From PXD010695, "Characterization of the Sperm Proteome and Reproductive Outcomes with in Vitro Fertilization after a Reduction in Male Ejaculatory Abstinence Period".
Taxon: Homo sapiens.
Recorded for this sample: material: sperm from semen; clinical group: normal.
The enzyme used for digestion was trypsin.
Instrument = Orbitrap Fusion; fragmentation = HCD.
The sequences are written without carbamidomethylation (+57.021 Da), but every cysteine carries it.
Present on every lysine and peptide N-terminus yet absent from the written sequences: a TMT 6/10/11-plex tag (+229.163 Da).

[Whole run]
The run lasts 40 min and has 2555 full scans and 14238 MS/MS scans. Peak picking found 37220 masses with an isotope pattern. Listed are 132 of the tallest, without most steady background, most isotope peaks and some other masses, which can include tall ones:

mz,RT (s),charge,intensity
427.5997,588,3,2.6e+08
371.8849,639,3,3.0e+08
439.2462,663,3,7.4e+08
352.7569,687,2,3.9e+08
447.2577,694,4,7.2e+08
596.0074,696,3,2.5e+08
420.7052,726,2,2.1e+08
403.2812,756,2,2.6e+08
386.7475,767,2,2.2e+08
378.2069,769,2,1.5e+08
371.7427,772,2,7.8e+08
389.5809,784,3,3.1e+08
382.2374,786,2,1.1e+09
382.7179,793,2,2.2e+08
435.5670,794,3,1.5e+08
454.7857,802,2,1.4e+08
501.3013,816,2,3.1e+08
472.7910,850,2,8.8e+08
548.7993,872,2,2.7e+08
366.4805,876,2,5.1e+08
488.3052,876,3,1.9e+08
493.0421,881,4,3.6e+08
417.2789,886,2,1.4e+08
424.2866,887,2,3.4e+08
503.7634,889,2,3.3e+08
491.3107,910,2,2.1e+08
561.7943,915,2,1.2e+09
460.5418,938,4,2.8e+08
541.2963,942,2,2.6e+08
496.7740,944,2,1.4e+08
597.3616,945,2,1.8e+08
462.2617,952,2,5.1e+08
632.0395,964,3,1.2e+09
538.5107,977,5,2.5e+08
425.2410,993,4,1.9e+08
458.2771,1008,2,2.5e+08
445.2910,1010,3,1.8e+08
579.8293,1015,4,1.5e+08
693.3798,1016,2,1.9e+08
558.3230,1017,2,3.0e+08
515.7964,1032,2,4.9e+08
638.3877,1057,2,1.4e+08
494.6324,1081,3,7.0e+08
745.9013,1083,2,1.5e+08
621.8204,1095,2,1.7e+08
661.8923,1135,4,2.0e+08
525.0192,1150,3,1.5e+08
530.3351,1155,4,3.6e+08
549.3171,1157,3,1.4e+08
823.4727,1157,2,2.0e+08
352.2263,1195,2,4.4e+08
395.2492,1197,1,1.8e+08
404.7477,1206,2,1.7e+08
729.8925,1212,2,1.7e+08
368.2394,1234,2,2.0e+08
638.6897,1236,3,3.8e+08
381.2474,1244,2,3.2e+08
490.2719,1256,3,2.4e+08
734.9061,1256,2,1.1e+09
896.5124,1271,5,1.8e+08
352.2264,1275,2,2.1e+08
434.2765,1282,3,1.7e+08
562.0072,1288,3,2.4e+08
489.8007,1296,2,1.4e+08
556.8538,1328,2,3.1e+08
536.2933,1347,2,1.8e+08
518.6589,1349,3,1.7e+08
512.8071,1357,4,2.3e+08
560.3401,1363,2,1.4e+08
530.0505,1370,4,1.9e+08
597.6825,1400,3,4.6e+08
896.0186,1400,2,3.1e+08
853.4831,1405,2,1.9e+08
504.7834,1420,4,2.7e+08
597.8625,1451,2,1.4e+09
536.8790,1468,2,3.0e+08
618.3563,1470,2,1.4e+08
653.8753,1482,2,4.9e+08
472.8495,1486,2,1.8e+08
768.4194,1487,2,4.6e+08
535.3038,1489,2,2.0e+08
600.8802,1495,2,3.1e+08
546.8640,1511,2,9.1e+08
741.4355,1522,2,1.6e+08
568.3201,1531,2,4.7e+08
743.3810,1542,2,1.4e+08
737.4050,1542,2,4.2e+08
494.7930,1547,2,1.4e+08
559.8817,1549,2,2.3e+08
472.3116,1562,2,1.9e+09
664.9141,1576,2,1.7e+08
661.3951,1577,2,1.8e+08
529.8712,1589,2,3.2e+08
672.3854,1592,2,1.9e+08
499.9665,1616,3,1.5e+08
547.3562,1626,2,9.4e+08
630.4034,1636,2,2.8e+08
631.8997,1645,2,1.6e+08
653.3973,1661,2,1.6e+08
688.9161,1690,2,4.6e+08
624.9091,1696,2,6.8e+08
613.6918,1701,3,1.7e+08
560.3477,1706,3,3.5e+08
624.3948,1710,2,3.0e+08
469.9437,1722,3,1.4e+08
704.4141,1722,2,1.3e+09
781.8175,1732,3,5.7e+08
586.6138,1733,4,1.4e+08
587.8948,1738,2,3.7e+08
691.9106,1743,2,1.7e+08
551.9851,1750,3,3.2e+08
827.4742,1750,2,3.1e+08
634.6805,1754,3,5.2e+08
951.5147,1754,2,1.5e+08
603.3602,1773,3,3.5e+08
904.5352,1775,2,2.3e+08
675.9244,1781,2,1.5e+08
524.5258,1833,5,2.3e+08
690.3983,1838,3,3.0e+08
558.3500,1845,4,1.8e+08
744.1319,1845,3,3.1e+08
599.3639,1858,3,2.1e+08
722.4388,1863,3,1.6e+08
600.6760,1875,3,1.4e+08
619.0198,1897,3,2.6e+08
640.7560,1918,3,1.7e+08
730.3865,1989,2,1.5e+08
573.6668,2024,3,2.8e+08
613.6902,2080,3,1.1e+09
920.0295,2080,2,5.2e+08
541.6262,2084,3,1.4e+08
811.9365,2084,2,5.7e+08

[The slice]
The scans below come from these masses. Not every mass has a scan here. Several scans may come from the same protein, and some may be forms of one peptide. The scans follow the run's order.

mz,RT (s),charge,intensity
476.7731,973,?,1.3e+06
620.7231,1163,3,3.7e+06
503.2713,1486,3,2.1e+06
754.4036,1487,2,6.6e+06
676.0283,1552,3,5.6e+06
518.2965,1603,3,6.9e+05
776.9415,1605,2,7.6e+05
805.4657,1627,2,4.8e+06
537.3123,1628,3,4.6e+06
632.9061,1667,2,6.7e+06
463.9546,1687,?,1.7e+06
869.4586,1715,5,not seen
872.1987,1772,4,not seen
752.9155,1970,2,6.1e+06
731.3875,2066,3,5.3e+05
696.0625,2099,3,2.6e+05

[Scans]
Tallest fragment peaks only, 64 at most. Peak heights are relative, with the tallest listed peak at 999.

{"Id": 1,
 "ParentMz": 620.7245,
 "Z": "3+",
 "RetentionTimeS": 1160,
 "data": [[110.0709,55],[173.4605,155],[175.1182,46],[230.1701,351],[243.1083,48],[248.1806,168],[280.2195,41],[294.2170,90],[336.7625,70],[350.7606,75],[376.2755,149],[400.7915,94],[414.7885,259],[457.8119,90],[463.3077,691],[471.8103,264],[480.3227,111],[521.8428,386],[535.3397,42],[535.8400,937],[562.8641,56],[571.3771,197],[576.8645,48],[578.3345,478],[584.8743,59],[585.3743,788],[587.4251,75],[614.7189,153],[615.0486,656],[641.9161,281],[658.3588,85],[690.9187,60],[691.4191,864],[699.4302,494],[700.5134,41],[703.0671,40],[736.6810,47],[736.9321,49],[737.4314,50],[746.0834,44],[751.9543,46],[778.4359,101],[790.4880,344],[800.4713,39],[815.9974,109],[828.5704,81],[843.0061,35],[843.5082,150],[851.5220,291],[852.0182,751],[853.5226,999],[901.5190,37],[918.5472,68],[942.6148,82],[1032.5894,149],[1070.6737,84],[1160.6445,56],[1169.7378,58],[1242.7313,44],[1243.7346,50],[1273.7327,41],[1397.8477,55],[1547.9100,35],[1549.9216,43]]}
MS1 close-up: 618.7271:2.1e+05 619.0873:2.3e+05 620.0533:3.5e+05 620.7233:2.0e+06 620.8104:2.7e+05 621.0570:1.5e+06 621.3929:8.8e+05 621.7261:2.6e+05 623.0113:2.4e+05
Top hit: KLQNQVLDSK (prob. 99%)
From: WD repeat-containing protein 64 (WDR64, B1ANS9)
Ions assigned:
376.2755 y1
463.3077 y2
578.3345 y3
691.4191 y4
790.4880 y5
918.5472 y6
1032.5894 y7
1160.6445 y8
1273.7327 y9
587.4251 b1
294.2170 b1++
700.5134 b2
350.7606 b2++
828.5704 b3
414.7885 b3++
942.6148 b4
471.8103 b4++
1070.6737 b5
535.8400 b5++
1169.7378 b6
585.3743 b6++
641.9161 b7++
1397.8477 b8
699.4302 b8++
901.5190 y6-NH3
576.8645 b6-NH3++
690.9187 b8-NH3++
614.7189 precursor-H2O+++
615.0486 precursor-NH3+++
243.1083 internal-QN
230.1701 cleaved tag

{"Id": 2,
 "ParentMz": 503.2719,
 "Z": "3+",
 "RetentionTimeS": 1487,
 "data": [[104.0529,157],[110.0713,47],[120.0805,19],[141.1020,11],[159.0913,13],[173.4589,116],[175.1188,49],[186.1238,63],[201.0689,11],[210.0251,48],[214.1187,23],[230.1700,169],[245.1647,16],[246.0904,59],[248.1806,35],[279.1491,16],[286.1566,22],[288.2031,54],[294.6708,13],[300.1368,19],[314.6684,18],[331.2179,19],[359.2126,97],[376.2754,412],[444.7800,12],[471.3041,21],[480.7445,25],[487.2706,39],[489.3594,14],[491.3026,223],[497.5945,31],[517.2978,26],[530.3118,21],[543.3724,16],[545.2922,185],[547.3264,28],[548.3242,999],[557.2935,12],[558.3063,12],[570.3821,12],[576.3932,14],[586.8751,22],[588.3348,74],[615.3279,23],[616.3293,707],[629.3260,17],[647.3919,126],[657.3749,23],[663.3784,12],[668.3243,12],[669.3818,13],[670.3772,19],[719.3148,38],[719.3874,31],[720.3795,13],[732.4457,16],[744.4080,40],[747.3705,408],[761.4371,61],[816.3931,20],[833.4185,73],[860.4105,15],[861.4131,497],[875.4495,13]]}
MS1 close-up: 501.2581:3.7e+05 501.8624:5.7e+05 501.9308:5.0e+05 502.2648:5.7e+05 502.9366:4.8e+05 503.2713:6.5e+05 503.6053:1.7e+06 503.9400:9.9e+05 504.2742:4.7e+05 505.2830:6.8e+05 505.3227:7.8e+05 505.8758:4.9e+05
Top hit: EWAMNVGDK (prob. 99%)
From: Catechol O-methyltransferase (COMT, P21964)
Ions assigned:
376.2754 y1
491.3026 y2
548.3242 y3
647.3919 y4
761.4371 y5
359.2126 b1
545.2922 b2
616.3293 b3
747.3705 b4
861.4131 b5
530.3118 y3-H2O
744.4080 y5-NH3
875.4495 y6-NH3
331.2179 a1
517.2978 a2
588.3348 a3
833.4185 a5
497.5945 precursor-NH3+++
186.1238 internal-NV-CO
214.1187 internal-NV
246.0904 internal-MN
104.0529 imm. M
159.0913 imm. W
230.1700 cleaved tag

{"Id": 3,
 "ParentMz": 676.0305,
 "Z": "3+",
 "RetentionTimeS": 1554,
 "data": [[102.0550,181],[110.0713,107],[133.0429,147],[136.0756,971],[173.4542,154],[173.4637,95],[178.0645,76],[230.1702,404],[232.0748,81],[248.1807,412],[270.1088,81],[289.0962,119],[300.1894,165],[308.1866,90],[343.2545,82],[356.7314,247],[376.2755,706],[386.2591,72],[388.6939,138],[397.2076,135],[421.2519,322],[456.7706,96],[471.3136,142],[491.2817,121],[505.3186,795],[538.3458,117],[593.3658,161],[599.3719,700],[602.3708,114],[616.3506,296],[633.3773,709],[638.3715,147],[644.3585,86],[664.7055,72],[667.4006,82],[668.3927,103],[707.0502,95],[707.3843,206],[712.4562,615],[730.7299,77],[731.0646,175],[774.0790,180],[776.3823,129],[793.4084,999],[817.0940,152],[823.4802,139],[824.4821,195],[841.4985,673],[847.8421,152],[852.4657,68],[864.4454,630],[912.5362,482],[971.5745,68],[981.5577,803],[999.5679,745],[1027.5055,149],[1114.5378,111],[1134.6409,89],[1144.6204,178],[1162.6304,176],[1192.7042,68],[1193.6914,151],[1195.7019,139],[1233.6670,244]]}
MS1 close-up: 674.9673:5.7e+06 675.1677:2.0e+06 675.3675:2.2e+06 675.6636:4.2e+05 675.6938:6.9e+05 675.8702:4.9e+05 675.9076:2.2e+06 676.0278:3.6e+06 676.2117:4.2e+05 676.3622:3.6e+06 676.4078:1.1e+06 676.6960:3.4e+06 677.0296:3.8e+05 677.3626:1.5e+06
Top hit: LQQLEASYACQEK (prob. 99%)
From: Transmembrane and coiled-coil domain-containing protein 5A (TMCO5A, Q8N6Q1)
Ions assigned:
376.2755 y1
505.3186 y2
633.3773 y3
793.4084 y4
397.2076 y4++
864.4454 y5
1027.5055 y6
1114.5378 y7
343.2545 b1
471.3136 b2
599.3719 b3
712.4562 b4
841.4985 b5
912.5362 b6
999.5679 b7
1162.6304 b8
1233.6670 b9
616.3506 y3-NH3
308.1866 y3-H2O++
776.3823 y4-NH3
388.6939 y4-NH3++
823.4802 b5-H2O
981.5577 b7-H2O
1144.6204 b8-H2O
971.5745 a7
1134.6409 a8
232.0748 internal-AC
289.0962 internal-CQ
102.0550 imm. E
133.0429 imm. C(cam)
136.0756 imm. Y
230.1702 cleaved tag

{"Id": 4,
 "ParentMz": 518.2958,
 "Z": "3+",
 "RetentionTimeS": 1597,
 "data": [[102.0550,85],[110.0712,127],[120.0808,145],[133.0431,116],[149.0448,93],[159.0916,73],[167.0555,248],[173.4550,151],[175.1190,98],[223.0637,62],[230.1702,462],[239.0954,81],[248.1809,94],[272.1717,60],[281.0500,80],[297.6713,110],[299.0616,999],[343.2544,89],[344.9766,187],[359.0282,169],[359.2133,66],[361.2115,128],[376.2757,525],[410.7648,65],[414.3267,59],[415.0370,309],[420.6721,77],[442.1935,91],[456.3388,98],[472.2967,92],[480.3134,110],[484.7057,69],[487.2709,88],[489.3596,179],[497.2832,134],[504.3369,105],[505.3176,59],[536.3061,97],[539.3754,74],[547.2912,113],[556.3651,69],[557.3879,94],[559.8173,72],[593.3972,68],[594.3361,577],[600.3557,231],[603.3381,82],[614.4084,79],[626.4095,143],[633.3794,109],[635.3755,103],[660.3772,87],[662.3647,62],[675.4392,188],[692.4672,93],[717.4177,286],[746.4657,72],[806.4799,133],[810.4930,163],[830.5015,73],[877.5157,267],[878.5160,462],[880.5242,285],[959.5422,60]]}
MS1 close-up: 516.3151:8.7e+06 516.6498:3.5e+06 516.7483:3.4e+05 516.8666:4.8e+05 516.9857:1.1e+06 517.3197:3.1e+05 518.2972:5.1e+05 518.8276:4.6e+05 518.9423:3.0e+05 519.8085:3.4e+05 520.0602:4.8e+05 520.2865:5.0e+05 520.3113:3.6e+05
Top hit: LLTCIEPPQPR (prob. 99%)
From: Serine/threonine-protein phosphatase 6 regulatory subunit 3 (PPP6R3, Q5H9R7)
Ions assigned:
175.1190 y1
272.1717 y2
497.2832 y4
594.3361 y5
297.6713 y5++
343.2544 b1
456.3388 b2
557.3879 b3
717.4177 b4
830.5015 b5
959.5422 b6
539.3754 b3-H2O
102.0550 imm. E
133.0431 imm. C(cam)
230.1702 cleaved tag

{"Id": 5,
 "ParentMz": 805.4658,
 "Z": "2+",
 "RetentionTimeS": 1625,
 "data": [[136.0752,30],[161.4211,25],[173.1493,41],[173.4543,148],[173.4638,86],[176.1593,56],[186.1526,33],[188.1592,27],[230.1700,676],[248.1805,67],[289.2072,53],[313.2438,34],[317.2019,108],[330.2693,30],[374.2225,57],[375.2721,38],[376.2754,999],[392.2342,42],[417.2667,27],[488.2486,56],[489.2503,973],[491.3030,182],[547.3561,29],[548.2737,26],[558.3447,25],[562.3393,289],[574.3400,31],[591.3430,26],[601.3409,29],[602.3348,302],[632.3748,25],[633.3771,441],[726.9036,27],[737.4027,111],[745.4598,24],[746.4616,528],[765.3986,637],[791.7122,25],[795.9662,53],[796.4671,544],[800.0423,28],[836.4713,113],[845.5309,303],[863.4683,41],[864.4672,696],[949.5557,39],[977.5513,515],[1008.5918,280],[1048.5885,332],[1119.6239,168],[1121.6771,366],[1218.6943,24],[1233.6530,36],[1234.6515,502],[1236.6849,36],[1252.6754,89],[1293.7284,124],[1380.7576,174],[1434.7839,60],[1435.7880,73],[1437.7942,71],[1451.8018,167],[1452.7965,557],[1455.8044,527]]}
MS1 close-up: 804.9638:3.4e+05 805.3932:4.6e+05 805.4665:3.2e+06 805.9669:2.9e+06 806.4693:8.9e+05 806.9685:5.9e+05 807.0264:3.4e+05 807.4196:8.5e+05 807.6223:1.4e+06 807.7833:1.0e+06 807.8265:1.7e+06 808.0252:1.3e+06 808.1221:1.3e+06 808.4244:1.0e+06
Top hit: SGDLYVLAADK (prob. 99%)
From: Isoleucine--tRNA ligase, mitochondrial (IARS2, Q9NSE4)
Ions assigned:
376.2754 y1
491.3030 y2
562.3393 y3
633.3771 y4
746.4616 y5
845.5309 y6
1008.5918 y7
1121.6771 y8
1293.7284 y10
317.2019 b1
374.2225 b2
489.2503 b3
602.3348 b4
765.3986 b5
864.4672 b6
977.5513 b7
1048.5885 b8
1119.6239 b9
1234.6515 b10
1218.6943 y9-H2O
289.2072 a1
574.3400 a4
737.4027 a5
836.4713 a6
949.5557 a7
136.0752 imm. Y
230.1700 cleaved tag

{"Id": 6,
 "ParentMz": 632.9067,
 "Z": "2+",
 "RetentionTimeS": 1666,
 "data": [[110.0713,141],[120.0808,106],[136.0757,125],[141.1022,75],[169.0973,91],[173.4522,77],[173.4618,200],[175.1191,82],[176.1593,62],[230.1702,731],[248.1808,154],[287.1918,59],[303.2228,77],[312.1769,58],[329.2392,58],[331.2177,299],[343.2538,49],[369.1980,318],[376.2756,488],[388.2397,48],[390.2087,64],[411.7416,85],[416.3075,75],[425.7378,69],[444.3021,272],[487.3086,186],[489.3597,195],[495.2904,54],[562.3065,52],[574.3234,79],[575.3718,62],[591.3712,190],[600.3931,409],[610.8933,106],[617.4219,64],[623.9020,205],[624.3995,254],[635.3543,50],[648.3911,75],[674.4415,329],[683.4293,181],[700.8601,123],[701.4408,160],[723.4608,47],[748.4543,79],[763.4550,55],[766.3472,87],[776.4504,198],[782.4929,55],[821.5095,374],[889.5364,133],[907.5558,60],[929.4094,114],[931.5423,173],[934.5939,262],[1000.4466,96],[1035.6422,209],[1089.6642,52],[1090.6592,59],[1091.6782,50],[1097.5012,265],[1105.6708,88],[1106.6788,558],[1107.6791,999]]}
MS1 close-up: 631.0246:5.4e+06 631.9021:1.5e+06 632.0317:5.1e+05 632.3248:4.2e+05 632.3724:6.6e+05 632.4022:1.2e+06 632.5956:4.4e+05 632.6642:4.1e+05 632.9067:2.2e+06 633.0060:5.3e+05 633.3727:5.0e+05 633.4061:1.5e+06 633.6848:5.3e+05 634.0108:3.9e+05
Top hit: TLFGQLK (prob. 98%)
From: Myotubularin-related protein 12 (MTMR12, Q9C0I1)
Ions assigned:
376.2756 y1
489.3597 y2
617.4219 y3
674.4415 y4
821.5095 y5
934.5939 y6
331.2177 b1
444.3021 b2
591.3712 b3
648.3911 b4
776.4504 b5
889.5364 b6
600.3931 y3-NH3
303.2228 a1
416.3075 a2
748.4543 a5
623.9020 precursor-H2O++
120.0808 imm. F
230.1702 cleaved tag
624.3995 precursor-H2O++ iso1

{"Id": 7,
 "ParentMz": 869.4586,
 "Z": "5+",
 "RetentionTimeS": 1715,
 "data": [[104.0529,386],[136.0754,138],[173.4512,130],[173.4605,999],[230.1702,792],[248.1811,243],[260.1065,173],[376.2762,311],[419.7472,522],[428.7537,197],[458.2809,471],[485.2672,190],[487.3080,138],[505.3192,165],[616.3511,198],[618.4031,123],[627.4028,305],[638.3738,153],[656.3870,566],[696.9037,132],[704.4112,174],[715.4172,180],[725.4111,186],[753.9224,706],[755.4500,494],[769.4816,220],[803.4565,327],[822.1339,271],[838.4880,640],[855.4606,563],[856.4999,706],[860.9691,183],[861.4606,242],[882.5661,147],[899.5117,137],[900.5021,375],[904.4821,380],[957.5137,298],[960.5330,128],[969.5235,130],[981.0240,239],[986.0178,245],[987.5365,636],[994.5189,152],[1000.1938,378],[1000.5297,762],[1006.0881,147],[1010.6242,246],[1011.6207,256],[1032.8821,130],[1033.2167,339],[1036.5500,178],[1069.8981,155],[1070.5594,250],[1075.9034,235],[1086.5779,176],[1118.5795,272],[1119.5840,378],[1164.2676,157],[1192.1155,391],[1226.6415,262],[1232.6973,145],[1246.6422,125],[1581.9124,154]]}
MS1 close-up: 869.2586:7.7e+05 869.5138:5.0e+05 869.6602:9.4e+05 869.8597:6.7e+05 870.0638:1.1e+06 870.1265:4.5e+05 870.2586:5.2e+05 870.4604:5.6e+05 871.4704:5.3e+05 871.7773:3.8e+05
Top hit: IDPTVTMMQVEEKPDVTYSDVGGCKEQIEK (prob. 99%)
From: 26S proteasome regulatory subunit 7 (PSMC2, P35998)
Ions assigned:
376.2762 y1
505.3192 y2
618.4031 y3
696.9037 y7++
725.4111 y8++
753.9224 y9++
803.4565 y10++
860.9691 y11++
904.4821 y12++
986.0178 y13++
1036.5500 y14++
1192.1155 y17++
1000.1938 y20+++
1033.2167 y21+++
1075.9034 y22+++
1119.5840 y23+++
458.2809 b2
656.3870 b4
755.4500 b5
856.4999 b6
987.5365 b7
1118.5795 b8
1246.6422 b9
981.0240 b13++
487.3080 y2-H2O
638.3738 b4-H2O
838.4880 b6-H2O
969.5235 b7-H2O
1086.5779 precursor++++
260.1065 internal-MQ
616.3511 internal-EEK
715.4172 internal-VEEK
104.0529 imm. M
136.0754 imm. Y
230.1702 cleaved tag
1000.5297 y20+++ iso1

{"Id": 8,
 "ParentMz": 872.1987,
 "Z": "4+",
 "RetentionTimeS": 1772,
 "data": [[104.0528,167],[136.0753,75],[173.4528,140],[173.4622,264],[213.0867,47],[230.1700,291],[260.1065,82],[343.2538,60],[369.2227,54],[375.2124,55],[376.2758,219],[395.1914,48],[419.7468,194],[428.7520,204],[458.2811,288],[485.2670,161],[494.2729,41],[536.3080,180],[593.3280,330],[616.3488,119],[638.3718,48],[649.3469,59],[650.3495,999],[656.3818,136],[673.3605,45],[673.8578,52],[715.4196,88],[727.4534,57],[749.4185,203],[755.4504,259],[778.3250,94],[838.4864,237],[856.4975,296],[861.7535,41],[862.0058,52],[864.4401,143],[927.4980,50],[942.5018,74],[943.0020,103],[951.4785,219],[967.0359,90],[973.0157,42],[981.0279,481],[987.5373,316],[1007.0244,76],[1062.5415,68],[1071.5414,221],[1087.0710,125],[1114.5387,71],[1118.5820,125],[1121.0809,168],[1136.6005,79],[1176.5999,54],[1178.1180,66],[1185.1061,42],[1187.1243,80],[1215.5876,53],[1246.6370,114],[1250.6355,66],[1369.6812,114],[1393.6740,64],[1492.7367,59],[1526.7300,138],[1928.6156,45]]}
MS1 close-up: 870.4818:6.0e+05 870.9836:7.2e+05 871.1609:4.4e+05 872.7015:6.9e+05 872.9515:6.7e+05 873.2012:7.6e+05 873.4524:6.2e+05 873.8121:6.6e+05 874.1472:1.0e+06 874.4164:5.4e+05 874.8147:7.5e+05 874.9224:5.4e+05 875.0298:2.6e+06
Top hit: IDPTVTMM[Oxidation]Q[Ammonia-loss]VEEKPDVTYSDVGGCK (prob. 40%)
From: 26S proteasome regulatory subunit 7 (PSMC2, P35998), if the peptide is right
Ions assigned:
376.2758 y1
536.3080 y2
593.3280 y3
650.3495 y4
749.4185 y5
375.2124 y5++
864.4401 y6
951.4785 y7
1114.5387 y8
1215.5876 y9
1526.7300 y12
942.5018 y13++
1007.0244 y14++
1071.5414 y15++
1121.0809 y16++
1176.5999 y17++
343.2538 b1
458.2811 b2
656.3818 b4
755.4504 b5
856.4975 b6
987.5373 b7
1062.5415 y15-H2O++
638.3718 b4-H2O
838.4864 b6-H2O
727.4534 a5
213.0867 internal-DP
616.3488 internal-EEK
715.4196 internal-VEEK
104.0528 imm. M
136.0753 imm. Y
230.1700 cleaved tag
943.0020 y13++ iso1

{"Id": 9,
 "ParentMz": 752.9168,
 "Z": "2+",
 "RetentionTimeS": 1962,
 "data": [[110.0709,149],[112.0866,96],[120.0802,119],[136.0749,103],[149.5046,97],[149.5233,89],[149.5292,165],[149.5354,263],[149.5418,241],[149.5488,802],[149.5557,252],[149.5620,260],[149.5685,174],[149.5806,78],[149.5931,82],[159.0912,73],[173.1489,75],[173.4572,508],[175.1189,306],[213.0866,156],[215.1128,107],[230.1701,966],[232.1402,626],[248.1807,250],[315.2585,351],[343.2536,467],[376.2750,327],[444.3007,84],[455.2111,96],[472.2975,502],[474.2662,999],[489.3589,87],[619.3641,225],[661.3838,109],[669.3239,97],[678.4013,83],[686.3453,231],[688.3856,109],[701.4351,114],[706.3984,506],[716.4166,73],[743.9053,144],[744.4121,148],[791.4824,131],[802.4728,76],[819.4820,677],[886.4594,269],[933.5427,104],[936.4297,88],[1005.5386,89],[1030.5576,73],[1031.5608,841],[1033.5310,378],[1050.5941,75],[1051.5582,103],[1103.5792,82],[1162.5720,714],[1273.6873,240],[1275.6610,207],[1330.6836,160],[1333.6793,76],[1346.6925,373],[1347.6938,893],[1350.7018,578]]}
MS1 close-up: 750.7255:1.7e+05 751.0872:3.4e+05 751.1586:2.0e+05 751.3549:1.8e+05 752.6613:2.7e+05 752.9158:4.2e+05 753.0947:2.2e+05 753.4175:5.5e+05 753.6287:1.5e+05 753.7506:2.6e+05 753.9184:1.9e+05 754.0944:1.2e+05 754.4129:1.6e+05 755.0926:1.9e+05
Top hit: IEFSLPDLEGR (prob. 99%)
From: 26S proteasome regulatory subunit 7 (PSMC2, P35998)
Ions assigned:
175.1189 y1
232.1402 y2
474.2662 y4
686.3453 y6
886.4594 y8
1033.5310 y9
1162.5720 y10
343.2536 b1
472.2975 b2
619.3641 b3
706.3984 b4
819.4820 b5
1031.5608 b7
1273.6873 b9
215.1128 y2-NH3
669.3239 y6-NH3
688.3856 b4-H2O
315.2585 a1
444.3007 a2
678.4013 a4
791.4824 a5
743.9053 precursor-H2O++
213.0866 internal-PD
455.2111 internal-PDLE
112.0866 imm. R-NH3
120.0802 imm. F
230.1701 cleaved tag
744.4121 precursor-H2O++ iso1

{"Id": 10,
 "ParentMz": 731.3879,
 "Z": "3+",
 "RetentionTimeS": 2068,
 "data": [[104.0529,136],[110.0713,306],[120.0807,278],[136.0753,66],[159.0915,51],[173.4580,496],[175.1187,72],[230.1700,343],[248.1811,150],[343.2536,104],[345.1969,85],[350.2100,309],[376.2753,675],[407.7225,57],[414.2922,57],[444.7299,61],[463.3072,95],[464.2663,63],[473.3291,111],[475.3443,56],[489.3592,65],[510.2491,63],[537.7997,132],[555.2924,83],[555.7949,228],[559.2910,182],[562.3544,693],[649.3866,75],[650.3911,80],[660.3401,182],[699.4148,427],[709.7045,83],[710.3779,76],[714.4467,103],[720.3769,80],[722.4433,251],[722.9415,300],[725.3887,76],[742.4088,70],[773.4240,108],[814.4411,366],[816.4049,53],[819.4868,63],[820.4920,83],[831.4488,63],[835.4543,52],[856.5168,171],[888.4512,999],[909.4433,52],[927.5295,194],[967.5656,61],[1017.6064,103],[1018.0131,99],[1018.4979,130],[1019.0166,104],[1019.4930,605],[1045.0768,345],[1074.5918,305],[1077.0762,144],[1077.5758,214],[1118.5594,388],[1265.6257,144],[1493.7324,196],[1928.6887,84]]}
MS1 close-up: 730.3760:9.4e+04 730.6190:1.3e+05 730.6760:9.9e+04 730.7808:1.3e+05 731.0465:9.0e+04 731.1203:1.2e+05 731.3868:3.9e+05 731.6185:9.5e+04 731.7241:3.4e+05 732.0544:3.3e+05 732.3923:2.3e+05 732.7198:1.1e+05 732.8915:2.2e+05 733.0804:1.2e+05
Top hit: DVDTLDMVFLDHWK (prob. 99%)
From: Catechol O-methyltransferase (COMT, P21964)
Ions assigned:
376.2753 y1
562.3544 y2
699.4148 y3
350.2100 y3++
814.4411 y4
407.7225 y4++
927.5295 y5
464.2663 y5++
1074.5918 y6
537.7997 y6++
345.1969 b1
559.2910 b3
660.3401 b4
773.4240 b5
888.4512 b6
1019.4930 b7
1118.5594 b8
1265.6257 b9
1493.7324 b11
725.3887 precursor-H2O+++
104.0529 imm. M
110.0713 imm. H
120.0807 imm. F
159.0915 imm. W
230.1700 cleaved tag

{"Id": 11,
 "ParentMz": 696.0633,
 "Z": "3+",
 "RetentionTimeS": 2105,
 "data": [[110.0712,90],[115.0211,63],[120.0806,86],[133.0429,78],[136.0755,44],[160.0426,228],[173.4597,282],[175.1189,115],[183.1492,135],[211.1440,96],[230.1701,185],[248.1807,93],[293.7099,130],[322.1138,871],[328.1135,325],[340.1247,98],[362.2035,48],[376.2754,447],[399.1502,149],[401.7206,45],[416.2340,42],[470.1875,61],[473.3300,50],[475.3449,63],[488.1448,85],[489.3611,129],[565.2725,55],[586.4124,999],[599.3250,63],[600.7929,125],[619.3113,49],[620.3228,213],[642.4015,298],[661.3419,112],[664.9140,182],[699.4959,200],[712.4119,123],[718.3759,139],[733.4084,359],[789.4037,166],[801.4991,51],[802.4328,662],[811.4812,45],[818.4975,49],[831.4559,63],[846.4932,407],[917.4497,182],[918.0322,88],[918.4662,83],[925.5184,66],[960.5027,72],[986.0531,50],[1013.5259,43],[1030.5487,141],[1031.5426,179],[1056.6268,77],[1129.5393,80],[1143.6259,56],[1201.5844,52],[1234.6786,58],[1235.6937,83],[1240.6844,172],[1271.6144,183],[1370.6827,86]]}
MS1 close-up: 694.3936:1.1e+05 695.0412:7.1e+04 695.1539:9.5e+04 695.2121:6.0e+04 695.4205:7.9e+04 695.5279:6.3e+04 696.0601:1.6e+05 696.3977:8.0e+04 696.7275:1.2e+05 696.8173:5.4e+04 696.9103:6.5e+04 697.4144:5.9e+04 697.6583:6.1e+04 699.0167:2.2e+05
Top hit: unassigned

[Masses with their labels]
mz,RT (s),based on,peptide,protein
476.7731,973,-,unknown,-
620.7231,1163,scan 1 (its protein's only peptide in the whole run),KLQNQVLDSK,WDR64 (rests on one peptide)
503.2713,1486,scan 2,EWAMNVGDK,COMT
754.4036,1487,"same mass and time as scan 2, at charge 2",EWAMNVGDK,COMT
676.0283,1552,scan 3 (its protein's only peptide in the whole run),LQQLEASYACQEK,TMCO5A (rests on one peptide)
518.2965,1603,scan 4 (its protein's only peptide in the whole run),LLTCIEPPQPR,PPP6R3 (rests on one peptide)
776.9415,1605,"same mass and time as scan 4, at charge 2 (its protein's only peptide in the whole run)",LLTCIEPPQPR,PPP6R3 (rests on one peptide)
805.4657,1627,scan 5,SGDLYVLAADK,IARS2
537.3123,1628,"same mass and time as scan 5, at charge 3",SGDLYVLAADK,IARS2
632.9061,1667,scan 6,TLFGQLK,MTMR12
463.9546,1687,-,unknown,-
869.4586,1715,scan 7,IDPTVTMMQVEEKPDVTYSDVGGCKEQIEK,PSMC2
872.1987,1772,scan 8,IDPTVTMM[Oxidation]Q[Ammonia-loss]VEEKPDVTYSDVGGCK (only a guess),"PSMC2, if the peptide is right"
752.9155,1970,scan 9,IEFSLPDLEGR,PSMC2
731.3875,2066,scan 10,DVDTLDMVFLDHWK,COMT
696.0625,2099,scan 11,unknown,-

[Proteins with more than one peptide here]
- Scans 2 and 10: 2 peptides of Catechol O-methyltransferase (COMT, P21964). These scans cover residues 87-95 and 181-194 of its 271 residues.
- Scans 7 and 9: 2 peptides of 26S proteasome regulatory subunit 7 (PSMC2, P35998). These scans cover residues 157-186 and 341-351 of its 433 residues. Scan 8 may belong here too.